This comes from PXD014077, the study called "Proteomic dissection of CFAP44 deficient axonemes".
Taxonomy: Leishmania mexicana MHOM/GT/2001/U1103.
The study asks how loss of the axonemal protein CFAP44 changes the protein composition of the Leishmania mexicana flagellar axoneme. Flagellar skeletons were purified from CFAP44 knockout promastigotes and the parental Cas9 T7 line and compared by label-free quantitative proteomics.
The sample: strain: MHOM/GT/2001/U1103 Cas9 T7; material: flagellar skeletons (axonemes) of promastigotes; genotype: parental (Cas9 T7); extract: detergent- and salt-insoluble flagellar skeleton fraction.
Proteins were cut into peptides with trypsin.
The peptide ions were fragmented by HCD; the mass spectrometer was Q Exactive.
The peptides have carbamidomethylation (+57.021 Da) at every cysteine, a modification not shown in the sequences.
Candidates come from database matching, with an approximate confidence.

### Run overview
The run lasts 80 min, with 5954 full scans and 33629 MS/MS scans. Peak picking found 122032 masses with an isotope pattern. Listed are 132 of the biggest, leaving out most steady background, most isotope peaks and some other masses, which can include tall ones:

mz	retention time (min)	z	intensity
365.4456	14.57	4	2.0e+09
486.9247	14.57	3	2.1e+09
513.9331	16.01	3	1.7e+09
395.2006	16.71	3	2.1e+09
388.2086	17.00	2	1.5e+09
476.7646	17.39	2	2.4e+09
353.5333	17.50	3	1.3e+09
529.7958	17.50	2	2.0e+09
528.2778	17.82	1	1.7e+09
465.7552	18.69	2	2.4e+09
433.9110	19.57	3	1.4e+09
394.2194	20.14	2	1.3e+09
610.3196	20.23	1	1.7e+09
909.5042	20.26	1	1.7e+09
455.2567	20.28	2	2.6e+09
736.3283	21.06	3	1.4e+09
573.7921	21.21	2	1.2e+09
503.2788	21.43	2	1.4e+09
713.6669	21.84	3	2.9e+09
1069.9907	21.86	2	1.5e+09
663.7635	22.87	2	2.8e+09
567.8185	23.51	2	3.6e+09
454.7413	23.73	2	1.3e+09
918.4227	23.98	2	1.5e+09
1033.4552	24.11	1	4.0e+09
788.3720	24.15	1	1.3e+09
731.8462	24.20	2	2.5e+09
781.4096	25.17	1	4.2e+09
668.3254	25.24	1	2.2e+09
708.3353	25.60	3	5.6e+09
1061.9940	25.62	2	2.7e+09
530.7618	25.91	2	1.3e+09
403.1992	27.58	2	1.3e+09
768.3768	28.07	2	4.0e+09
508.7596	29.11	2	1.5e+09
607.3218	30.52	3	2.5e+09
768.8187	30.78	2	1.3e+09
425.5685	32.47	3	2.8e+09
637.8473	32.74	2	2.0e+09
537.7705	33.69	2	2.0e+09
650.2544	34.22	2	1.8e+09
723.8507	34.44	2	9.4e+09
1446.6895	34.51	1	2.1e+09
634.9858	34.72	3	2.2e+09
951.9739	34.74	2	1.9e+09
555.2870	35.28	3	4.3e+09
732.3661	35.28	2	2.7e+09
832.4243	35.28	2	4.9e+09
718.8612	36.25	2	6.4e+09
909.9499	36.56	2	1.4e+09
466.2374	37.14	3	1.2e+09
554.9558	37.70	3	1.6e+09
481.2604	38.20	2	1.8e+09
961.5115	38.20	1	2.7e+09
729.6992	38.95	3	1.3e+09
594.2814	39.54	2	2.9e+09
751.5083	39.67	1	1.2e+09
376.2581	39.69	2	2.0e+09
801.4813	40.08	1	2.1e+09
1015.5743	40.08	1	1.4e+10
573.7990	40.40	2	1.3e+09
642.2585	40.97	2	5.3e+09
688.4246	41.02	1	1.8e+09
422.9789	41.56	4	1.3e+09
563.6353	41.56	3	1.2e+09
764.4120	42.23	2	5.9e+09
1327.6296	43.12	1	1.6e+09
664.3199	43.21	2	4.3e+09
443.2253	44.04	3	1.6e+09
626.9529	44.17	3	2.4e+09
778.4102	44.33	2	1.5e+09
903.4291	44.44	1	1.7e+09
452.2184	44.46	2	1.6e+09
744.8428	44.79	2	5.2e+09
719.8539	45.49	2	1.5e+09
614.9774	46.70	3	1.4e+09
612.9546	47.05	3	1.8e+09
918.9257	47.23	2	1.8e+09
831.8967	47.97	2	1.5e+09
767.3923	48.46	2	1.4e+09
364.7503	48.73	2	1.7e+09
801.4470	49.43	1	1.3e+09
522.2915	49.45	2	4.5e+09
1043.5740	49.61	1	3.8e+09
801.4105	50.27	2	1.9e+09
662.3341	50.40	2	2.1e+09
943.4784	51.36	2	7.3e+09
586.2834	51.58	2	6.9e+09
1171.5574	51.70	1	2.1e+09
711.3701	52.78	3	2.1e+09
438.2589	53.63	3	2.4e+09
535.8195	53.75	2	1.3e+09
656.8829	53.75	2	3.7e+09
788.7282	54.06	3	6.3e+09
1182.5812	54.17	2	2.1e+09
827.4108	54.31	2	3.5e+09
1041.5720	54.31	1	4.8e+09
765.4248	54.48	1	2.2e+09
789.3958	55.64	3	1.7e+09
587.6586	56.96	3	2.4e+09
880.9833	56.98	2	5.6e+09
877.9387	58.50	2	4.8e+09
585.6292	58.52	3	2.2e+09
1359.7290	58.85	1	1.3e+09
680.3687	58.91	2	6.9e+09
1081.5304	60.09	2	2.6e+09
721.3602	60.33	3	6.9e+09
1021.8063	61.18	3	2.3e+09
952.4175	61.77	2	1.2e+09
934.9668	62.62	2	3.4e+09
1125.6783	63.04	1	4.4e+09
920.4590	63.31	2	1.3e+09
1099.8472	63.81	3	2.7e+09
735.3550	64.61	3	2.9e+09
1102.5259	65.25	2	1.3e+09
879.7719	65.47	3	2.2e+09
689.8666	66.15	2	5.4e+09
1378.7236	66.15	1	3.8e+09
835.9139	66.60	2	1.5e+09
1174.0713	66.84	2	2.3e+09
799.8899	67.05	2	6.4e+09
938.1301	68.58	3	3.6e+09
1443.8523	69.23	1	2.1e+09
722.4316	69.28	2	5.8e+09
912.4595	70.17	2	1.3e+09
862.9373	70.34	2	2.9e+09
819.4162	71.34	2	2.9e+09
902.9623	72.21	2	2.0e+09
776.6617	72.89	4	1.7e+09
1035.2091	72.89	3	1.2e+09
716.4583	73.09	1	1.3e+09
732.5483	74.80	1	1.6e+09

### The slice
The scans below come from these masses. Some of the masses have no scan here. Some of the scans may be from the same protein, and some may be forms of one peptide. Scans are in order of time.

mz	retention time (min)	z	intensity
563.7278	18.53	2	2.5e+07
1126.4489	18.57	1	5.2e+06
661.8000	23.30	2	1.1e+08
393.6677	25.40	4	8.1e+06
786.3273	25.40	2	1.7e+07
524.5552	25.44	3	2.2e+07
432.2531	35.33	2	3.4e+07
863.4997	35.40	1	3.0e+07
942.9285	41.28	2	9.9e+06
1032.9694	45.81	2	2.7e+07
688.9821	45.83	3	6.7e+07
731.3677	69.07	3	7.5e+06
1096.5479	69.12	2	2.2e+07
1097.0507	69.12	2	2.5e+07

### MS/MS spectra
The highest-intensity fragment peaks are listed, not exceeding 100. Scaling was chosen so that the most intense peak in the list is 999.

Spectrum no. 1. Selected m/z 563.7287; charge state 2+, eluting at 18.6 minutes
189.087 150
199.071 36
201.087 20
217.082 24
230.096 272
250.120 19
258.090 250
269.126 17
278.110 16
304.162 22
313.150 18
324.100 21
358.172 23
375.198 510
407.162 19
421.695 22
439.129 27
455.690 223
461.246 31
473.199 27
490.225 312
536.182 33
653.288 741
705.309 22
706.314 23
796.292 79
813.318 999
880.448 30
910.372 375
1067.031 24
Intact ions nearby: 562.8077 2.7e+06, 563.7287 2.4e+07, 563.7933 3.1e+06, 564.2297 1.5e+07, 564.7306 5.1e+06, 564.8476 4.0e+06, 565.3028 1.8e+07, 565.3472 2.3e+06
Ranked matches:
#1 ESPCYDAER, 0.99
Protein: Clathrin heavy chain (LMXM_36_1630, E9AST4)
Ions assigned: 189.09 a2, 199.07 b2-H2O, 201.09 internal-AE, 217.08 b2, 230.10 internal-PC-CO, 258.09 internal-PC, 304.16 y2, 324.10 internal-CY, 358.17 y3-NH3, 375.20 y3, 407.16 y6++, 439.13 internal-CYD, 455.69 y7++, 473.20 y4-NH3, 490.23 y4, 536.18 internal-PCYD, 653.29 y5, 796.29 y6-NH3, 813.32 y6, 910.37 y7

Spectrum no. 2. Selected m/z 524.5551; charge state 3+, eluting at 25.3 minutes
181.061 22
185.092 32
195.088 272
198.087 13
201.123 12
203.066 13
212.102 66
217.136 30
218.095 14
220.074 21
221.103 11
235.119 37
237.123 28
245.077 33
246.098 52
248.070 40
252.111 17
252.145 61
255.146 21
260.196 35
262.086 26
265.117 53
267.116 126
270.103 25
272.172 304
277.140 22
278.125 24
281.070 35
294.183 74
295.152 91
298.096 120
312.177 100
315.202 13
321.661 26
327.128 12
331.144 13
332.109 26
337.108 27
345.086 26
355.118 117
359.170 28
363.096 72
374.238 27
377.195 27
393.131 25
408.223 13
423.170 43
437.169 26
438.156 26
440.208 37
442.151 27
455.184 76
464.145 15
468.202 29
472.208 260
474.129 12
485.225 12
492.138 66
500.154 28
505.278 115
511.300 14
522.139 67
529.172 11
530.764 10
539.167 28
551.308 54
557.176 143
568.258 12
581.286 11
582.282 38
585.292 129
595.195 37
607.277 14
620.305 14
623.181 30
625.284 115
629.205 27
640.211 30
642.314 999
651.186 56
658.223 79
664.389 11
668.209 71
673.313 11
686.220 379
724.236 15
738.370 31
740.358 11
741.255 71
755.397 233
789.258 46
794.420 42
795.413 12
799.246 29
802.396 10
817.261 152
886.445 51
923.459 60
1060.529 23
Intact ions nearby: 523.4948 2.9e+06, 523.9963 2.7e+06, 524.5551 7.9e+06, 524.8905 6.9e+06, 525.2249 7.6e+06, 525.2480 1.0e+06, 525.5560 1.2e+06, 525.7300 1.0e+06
Ranked matches:
#1 GHCSDEMIGLCHR, 0.99
Protein: Clathrin heavy chain (LMXM_36_1630, E9AST4)
Ions assigned: 195.09 b2, 203.07 internal-SD, 220.07 internal-CS-CO, 245.08 internal-DE, 248.07 internal-CS, 270.10 internal-HC-CO, 295.15 y2-NH3, 298.10 internal-HC, 312.18 y2, 321.66 y5++, 331.14 internal-GLC, 332.11 internal-SDE, 337.11 b3-H2O, 345.09 internal-CSD-H2O, 355.12 b3, 363.10 internal-CSD, 442.15 b4, 455.18 y3-NH3, 468.20 internal-GLCH, 472.21 y3, 492.14 internal-CSDE, 500.15 internal-HCSD, 539.17 b5-H2O, 557.18 b5, 585.29 y4, 625.28 y5-NH3, 642.31 y5, 658.22 a6, 668.21 b6-H2O, 686.22 b6, 738.37 y6-NH3, 755.40 y6, 799.25 b7-H2O, 817.26 b7, 886.45 y7

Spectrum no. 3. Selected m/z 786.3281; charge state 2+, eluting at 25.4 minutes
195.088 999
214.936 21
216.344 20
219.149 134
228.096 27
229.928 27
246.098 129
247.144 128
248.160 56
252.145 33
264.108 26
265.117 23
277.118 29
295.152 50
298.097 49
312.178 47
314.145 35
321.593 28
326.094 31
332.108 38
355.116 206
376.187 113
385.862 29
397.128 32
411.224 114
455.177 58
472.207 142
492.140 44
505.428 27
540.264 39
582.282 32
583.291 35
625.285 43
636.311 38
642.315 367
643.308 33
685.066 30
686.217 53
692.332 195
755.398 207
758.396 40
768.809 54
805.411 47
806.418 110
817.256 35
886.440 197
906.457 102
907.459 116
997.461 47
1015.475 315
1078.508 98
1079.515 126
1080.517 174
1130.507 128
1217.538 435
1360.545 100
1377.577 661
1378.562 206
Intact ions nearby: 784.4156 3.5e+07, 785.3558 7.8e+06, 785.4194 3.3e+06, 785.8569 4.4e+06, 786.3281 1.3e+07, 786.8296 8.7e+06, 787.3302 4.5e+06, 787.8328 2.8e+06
The same neutral mass as scan 2, at another charge and at about the same time. Recurring here: scan 2's b3, b6, b7, y2, y3, y5, y6 and y7.
Ranked matches:
#1 GHCSDEMIGLCHR, 0.99
Protein: Clathrin heavy chain (LMXM_36_1630, E9AST4)
Ions assigned: 195.09 b2, 295.15 y2-NH3, 298.10 internal-HC, 312.18 y2, 332.11 internal-SDE, 355.12 b3, 455.18 y3-NH3, 472.21 y3, 492.14 internal-CSDE, 625.29 y5-NH3, 642.32 y5, 686.22 b6, 755.40 y6, 817.26 b7, 886.44 y7, 997.46 y8-H2O, 1015.48 y8, 1130.51 y9, 1217.54 y10, 1360.55 y11-NH3, 1377.58 y11

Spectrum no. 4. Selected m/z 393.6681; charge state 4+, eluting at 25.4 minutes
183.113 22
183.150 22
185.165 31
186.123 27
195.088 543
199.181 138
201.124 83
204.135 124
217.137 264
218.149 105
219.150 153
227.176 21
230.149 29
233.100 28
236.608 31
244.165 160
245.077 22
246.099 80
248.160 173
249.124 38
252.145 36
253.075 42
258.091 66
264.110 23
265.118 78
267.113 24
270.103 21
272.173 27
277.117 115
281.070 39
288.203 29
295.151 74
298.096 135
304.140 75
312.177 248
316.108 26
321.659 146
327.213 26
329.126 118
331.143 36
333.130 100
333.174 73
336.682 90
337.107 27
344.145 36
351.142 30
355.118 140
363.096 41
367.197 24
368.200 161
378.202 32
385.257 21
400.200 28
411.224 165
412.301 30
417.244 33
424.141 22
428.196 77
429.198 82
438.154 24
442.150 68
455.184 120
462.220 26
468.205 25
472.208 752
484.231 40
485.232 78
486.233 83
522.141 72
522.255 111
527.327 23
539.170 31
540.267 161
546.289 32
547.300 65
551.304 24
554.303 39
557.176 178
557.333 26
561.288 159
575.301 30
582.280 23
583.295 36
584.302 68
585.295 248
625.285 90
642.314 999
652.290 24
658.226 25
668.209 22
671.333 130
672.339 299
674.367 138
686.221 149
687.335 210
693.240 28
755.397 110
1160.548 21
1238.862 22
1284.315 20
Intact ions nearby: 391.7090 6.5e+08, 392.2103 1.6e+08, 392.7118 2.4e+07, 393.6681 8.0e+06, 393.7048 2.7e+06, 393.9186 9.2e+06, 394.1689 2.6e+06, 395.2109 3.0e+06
The same neutral mass as scan 2, at another charge and at about the same time. Shared peaks include that scan's b5, b6, y2, y3, y4, y5, y5++ and y6.
Ranked matches:
#1 GHCSDEMIGLCHR, 0.99
Protein: Clathrin heavy chain (LMXM_36_1630, E9AST4)
Ions assigned: 195.09 b2, 236.61 y3++, 245.08 internal-DE, 270.10 internal-HC-CO, 295.15 y2-NH3, 298.10 internal-HC, 312.18 y2, 321.66 y5++, 331.14 internal-GLC, 337.11 b3-H2O, 355.12 b3, 363.10 internal-CSD, 378.20 y6++, 424.14 b4-H2O, 442.15 b4, 455.18 y3-NH3, 468.21 internal-GLCH, 472.21 y3, 539.17 b5-H2O, 557.18 b5, 585.30 y4, 625.29 y5-NH3, 642.31 y5, 658.23 a6, 668.21 b6-H2O, 686.22 b6, 755.40 y6

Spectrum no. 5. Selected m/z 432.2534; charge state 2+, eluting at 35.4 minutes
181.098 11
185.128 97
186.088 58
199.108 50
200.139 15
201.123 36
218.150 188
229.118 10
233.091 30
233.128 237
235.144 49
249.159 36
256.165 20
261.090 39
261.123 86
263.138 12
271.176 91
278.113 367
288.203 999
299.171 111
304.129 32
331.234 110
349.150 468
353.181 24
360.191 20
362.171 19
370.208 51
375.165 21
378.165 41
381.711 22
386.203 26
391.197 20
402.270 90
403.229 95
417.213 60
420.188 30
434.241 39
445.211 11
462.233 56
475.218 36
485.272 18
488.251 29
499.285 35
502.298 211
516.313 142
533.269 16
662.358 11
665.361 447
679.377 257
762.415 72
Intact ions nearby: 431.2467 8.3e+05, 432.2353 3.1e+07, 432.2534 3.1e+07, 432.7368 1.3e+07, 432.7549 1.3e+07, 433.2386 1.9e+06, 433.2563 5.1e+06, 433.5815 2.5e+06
Ranked matches:
#1 ALYNALAK, 0.99
Protein: Clathrin heavy chain (LMXM_36_1630, E9AST4)
Ions assigned: 185.13 b2, 200.14 y2-H2O, 201.12 y2-NH3, 218.15 y2, 256.17 internal-ALA, 299.17 internal-NAL, 331.23 y3, 349.15 internal-YNA, 370.21 internal-NALA, 391.20 internal-LYN, 402.27 y4, 434.24 a4, 445.21 b4-NH3, 462.23 b4, 499.29 y5-NH3, 516.31 y5, 533.27 b5, 679.38 y6
Further peaks fit a co-eluting peptide: TPYVDLR, 2+, precursor 432.23. Ions: 199.11 b2, 288.20 y2, 362.17 b3, 403.23 y3, 502.30 y4, 665.36 y5, 762.42 y6

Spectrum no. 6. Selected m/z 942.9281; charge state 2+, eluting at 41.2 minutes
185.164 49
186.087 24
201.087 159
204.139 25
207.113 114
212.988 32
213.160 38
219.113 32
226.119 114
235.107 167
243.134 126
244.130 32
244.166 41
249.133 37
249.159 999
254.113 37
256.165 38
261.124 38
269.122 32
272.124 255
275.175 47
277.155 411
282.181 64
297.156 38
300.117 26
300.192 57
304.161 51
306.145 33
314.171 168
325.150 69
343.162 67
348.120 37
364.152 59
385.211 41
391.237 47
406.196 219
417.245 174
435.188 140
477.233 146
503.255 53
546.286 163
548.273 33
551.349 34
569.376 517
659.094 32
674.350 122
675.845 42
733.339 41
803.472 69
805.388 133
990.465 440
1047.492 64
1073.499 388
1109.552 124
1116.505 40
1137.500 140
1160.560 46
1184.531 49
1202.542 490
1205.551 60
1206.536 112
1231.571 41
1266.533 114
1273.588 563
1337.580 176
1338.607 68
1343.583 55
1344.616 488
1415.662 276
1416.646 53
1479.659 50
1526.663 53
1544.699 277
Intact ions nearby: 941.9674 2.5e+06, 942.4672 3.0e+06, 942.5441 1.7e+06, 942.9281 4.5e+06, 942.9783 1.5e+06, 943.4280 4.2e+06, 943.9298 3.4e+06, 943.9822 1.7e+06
Ranked matches:
#1 YIEAAAEM(ox)GQMQELER, 0.99
Protein: Clathrin heavy chain (LMXM_36_1630, E9AST4)
Ions assigned: 249.16 a2, 254.11 internal-EAA-H2O, 272.12 internal-EAA, 277.16 b2, 304.16 y2, 314.17 internal-IEA, 343.16 internal-EAAA, 348.12 internal-AEM(ox), 406.20 b3, 417.25 y3, 477.23 b4, 546.29 y4, 548.27 b5, 674.35 y5, 805.39 y6, 990.47 y8, 1073.50 y9-CH4SO, 1137.50 y9, 1202.54 y10-CH4SO, 1266.53 y10, 1273.59 y11-CH4SO, 1337.58 y11, 1344.62 y12-CH4SO, 1415.66 y13-CH4SO, 1479.66 y13, 1544.70 y14-CH4SO

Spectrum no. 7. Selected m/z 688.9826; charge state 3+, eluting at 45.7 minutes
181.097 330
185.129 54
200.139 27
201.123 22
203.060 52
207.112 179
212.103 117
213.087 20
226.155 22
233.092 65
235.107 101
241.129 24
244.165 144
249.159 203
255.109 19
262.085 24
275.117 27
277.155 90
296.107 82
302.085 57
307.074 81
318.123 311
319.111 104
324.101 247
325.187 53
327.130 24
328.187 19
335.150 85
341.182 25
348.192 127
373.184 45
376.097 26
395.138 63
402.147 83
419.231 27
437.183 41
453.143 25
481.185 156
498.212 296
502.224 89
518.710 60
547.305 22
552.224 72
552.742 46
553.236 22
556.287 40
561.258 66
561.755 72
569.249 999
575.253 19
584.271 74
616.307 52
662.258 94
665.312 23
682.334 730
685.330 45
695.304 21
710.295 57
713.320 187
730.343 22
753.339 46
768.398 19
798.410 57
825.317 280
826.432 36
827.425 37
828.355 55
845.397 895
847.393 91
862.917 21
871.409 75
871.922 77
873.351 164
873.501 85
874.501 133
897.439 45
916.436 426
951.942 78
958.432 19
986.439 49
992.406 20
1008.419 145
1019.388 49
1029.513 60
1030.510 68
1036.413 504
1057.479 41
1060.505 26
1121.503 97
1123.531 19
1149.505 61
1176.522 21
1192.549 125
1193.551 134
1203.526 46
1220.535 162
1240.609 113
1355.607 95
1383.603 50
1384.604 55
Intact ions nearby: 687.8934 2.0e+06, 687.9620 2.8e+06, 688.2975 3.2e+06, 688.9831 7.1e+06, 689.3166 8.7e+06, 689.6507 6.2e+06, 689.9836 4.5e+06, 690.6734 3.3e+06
Ranked matches:
#1 YCETRDPNLAYIAYCR, 0.99
Protein: Clathrin heavy chain (LMXM_36_1630, E9AST4)
Ions assigned: 185.13 internal-LA, 207.11 internal-AY-CO, 212.10 internal-PN, 213.09 internal-DP, 235.11 internal-AY, 249.16 internal-YI-CO, 277.16 internal-YI, 296.11 a2, 318.12 y2-NH3, 324.10 b2, 325.19 internal-PNL, 327.13 internal-DPN, 335.15 y2, 348.19 internal-LAY, 373.18 internal-TRD, 395.14 internal-AYC, 419.23 internal-AYIA, 453.14 b3, 481.19 y3-NH3, 498.21 y3, 502.22 internal-ETRD, 518.71 b8++, 552.22 y4-NH3, 569.25 y4, 575.25 b9++, 665.31 y5-NH3, 682.33 y5, 710.30 b5, 825.32 b6, 845.40 y6, 871.41 y14++, 916.44 y7, 1008.42 a8, 1019.39 b8-NH3, 1029.51 y8, 1030.51 y8 isotope, 1036.41 b8, 1121.50 a9, 1149.51 b9, 1220.54 b10, 1240.61 y10, 1355.61 a11, 1383.60 b11, 1384.60 b11 isotope

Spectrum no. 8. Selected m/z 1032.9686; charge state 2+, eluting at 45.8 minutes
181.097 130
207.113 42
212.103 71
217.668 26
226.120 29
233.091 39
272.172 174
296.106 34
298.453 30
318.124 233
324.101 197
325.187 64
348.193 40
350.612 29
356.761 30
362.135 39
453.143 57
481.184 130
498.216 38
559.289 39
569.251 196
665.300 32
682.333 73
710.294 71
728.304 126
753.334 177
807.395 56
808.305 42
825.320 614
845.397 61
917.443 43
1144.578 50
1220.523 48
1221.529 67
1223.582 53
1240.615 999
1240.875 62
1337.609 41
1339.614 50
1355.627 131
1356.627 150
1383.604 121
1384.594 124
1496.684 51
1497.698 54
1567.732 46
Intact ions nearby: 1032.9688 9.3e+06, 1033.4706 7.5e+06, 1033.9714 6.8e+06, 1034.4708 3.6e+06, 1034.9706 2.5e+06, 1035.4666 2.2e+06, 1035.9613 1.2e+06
Same neutral mass as scan 7, in a different charge state and at about the same time. Recurring here: that scan's b6, b10, b11, y3, y4, y5, y6 and y10.
Ranked matches:
#1 YCETRDPNLAYIAYCR, 0.99
Protein: Clathrin heavy chain (LMXM_36_1630, E9AST4)
Ions assigned: 212.10 internal-PN, 296.11 a2, 318.12 y2-NH3, 324.10 b2, 325.19 internal-PNL, 348.19 internal-LAY, 453.14 b3, 481.18 y3-NH3, 498.22 y3, 559.29 internal-PNLAY, 569.25 y4, 665.30 y5-NH3, 682.33 y5, 710.29 b5, 825.32 b6, 845.40 y6, 1220.52 b10, 1221.53 b10 isotope, 1223.58 y10-NH3, 1240.62 y10, 1355.63 y11, 1356.63 y11 isotope, 1383.60 b11, 1496.68 b12, 1497.70 b12 isotope, 1567.73 b13

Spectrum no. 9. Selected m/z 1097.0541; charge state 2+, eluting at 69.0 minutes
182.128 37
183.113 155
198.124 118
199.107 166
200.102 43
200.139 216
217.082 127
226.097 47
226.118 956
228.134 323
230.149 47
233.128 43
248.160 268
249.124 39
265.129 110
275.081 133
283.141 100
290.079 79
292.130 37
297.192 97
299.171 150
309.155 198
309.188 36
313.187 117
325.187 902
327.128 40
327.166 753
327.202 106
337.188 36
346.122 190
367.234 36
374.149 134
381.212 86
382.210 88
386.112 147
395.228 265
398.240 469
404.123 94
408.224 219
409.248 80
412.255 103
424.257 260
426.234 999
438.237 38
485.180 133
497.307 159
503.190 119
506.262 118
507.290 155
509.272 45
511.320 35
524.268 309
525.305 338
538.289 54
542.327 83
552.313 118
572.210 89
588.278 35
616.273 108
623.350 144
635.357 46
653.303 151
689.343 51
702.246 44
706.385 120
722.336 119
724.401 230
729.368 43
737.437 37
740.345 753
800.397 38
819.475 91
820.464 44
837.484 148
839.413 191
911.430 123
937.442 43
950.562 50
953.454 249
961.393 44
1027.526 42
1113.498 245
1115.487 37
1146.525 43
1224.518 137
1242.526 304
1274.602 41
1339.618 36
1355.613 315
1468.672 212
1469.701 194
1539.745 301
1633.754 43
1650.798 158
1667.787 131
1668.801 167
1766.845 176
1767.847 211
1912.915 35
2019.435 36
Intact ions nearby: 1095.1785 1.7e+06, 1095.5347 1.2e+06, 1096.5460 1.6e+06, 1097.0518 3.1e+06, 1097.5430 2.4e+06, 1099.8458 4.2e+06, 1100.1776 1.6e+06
Ranked matches:
#1 TPQVVQALIECNVSEEFTK as its M+1 isotope, 0.99
Protein: Clathrin heavy chain (LMXM_36_1630, E9AST4)
Ions assigned: 198.12 internal-PQ-CO, 199.11 b2, 200.10 internal-QA, 200.14 internal-QV-CO, 217.08 internal-SE, 226.12 internal-PQ, 228.13 internal-QV, 230.15 y2-H2O, 248.16 y2, 249.12 internal-FT, 275.08 internal-CN, 290.08 internal-EC, 299.17 a3, 309.16 b3-H2O, 313.19 internal-QAL, 325.19 internal-PQV, 327.17 b3, 327.20 internal-QVV, 346.12 internal-SEE, 374.15 internal-CNV, 386.11 internal-ECN-H2O, 395.23 y3, 398.24 a4, 404.12 internal-ECN, 408.22 b4-H2O, 412.26 internal-VQAL, 424.26 internal-PQVV, 426.23 b4, 497.31 a5, 503.19 internal-ECNV, 506.26 y4-H2O, 507.29 b5-H2O, 524.27 y4, 525.31 b5, 552.31 internal-PQVVQ, 623.35 internal-PQVVQA, 635.36 b6-H2O, 653.30 y5, 706.39 b7-H2O, 722.34 y6-H2O, 724.40 b7, 740.35 y6, 819.48 b8-H2O, 820.46 b8-NH3, 837.48 b8, 839.41 y7, 950.56 b9, 953.45 y8, 1113.50 y9, 1224.52 y10-H2O, 1242.53 y10, 1355.61 y11, 1539.75 y13, 1650.80 b15-H2O, 1667.79 y14, 1668.80 b15, 1766.85 y15, 1767.85 y15 isotope

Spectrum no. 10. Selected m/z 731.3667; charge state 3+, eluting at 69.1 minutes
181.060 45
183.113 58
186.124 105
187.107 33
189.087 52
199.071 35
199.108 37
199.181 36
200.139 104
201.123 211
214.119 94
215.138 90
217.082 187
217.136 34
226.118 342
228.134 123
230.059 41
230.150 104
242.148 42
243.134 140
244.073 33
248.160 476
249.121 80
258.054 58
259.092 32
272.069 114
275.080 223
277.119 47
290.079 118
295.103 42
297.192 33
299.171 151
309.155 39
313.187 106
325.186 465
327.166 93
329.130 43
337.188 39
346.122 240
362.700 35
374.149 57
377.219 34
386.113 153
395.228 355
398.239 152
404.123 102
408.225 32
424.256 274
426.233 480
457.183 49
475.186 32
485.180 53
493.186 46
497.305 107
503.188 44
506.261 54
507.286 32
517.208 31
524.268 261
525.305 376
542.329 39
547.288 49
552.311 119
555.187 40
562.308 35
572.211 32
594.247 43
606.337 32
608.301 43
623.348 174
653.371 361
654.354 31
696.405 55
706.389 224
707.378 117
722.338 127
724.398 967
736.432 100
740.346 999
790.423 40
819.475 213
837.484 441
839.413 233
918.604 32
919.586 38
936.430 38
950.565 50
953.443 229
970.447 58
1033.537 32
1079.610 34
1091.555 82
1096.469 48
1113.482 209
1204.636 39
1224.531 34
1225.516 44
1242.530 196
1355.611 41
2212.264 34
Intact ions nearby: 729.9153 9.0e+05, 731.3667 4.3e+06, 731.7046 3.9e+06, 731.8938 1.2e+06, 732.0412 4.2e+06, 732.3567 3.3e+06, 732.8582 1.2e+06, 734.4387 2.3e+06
Ranked matches:
#1 TPQVVQALIECNVSEEFTK, 0.99
Protein: Clathrin heavy chain (LMXM_36_1630, E9AST4)
Ions assigned: 186.12 internal-NV-CO, 187.11 internal-VS, 189.09 internal-SE-CO, 199.07 internal-SE-H2O, 199.11 b2, 200.14 internal-QV-CO, 214.12 internal-NV, 215.14 internal-IE-CO, 217.08 internal-SE, 226.12 internal-PQ, 228.13 internal-QV, 230.15 y2-H2O, 243.13 internal-IE, 248.16 y2, 249.12 internal-FT, 259.09 internal-EE, 272.07 internal-EC-H2O, 275.08 internal-CN, 277.12 internal-EF, 290.08 internal-EC, 299.17 a3, 309.16 b3-H2O, 313.19 internal-QAL, 325.19 internal-PQV, 327.17 b3, 346.12 internal-SEE, 374.15 internal-CNV, 377.22 y3-H2O, 386.11 internal-ECN-H2O, 395.23 y3, 398.24 a4, 404.12 internal-ECN, 408.23 b4-H2O, 424.26 internal-PQVV, 426.23 b4, 497.31 a5, 503.19 internal-ECNV, 506.26 y4-H2O, 507.29 b5-H2O, 517.21 internal-IECN, 524.27 y4, 525.31 b5, 552.31 internal-PQVVQ, 623.35 internal-PQVVQA, 696.41 a7, 706.39 b7-H2O, 707.38 b7-NH3, 722.34 y6-H2O, 724.40 b7, 740.35 y6, 819.48 b8-H2O, 837.48 b8, 839.41 y7, 936.43 y8-NH3, 950.57 b9, 1079.61 b10, 1096.47 y9-NH3, 1113.48 y9, 1224.53 y10-H2O, 1225.52 y10-NH3, 1242.53 y10, 1355.61 y11

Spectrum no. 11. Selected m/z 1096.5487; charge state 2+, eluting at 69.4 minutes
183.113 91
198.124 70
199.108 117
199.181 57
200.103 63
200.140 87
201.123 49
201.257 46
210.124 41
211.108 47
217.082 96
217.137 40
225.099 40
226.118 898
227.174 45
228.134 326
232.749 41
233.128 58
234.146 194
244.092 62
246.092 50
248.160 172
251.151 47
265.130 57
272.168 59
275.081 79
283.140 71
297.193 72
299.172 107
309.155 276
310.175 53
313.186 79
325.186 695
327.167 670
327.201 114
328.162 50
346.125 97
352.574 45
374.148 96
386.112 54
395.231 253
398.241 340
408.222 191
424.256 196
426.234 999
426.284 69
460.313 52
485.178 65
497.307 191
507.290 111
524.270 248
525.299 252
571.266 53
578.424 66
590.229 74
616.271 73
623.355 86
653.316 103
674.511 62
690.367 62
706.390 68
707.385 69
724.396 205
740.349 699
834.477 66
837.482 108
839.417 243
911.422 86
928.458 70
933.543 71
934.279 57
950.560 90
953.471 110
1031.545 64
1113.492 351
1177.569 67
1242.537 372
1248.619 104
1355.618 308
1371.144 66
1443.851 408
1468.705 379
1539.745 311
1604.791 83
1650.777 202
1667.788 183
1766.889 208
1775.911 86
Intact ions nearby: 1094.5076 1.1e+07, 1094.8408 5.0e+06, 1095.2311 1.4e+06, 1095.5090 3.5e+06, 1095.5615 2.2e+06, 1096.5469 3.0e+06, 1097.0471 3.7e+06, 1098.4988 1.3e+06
The same neutral mass as scan 10, at another charge and at about the same time. Shared peaks include scan 10's y2, y3, y4, y6, y7, y9, y10 and y11.
Ranked matches:
#1 TPQVVQALIECNVSEEFTK, 0.99
Protein: Clathrin heavy chain (LMXM_36_1630, E9AST4)
Ions assigned: 198.12 internal-PQ-CO, 199.11 b2, 199.18 internal-LI-CO, 200.10 internal-QA, 200.14 internal-QV-CO, 217.08 internal-SE, 226.12 internal-PQ, 227.17 internal-LI, 228.13 internal-QV, 248.16 y2, 275.08 internal-CN, 299.17 a3, 309.16 b3-H2O, 313.19 internal-QAL, 325.19 internal-PQV, 327.17 b3, 327.20 internal-QVV, 346.13 internal-SEE, 374.15 internal-CNV, 395.23 y3, 398.24 a4, 408.22 b4-H2O, 424.26 internal-PQVV, 426.23 b4, 497.31 a5, 507.29 b5-H2O, 524.27 y4, 525.30 b5, 623.36 internal-PQVVQA, 653.32 y5, 706.39 b7-H2O, 707.39 b7-NH3, 724.40 b7, 740.35 y6, 837.48 b8, 839.42 y7, 933.54 b9-NH3, 950.56 b9, 953.47 y8, 1113.49 y9, 1242.54 y10, 1355.62 y11, 1468.71 y12, 1539.75 y13, 1650.78 y14-NH3, 1667.79 y14, 1766.89 y15

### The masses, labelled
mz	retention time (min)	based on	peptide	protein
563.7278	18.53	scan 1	ESPCYDAER	Clathrin heavy chain (E9AST4)
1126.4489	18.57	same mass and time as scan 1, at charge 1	ESPCYDAER	Clathrin heavy chain (E9AST4)
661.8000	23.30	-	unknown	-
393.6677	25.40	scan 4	GHCSDEMIGLCHR	Clathrin heavy chain (E9AST4)
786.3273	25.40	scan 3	GHCSDEMIGLCHR	Clathrin heavy chain (E9AST4)
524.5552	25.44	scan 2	GHCSDEMIGLCHR	Clathrin heavy chain (E9AST4)
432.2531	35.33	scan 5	ALYNALAK	Clathrin heavy chain (E9AST4)
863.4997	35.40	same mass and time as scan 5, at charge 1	ALYNALAK	Clathrin heavy chain (E9AST4)
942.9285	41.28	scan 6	YIEAAAEM(ox)GQMQELER	Clathrin heavy chain (E9AST4)
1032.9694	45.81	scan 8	YCETRDPNLAYIAYCR	Clathrin heavy chain (E9AST4)
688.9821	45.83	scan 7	YCETRDPNLAYIAYCR	Clathrin heavy chain (E9AST4)
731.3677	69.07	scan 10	TPQVVQALIECNVSEEFTK	Clathrin heavy chain (E9AST4)
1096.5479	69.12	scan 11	TPQVVQALIECNVSEEFTK	Clathrin heavy chain (E9AST4)
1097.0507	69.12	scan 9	TPQVVQALIECNVSEEFTK as its M+1 isotope	Clathrin heavy chain (E9AST4)

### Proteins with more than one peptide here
- Scans 1, 2, 3, 4, 5, 6, 7, 8, 9, 10 and 11: 6 peptides of Clathrin heavy chain (LMXM_36_1630, E9AST4). These scans cover residues 747-762, 766-774, 828-846, 890-897 and 924-952 of its 1693 residues.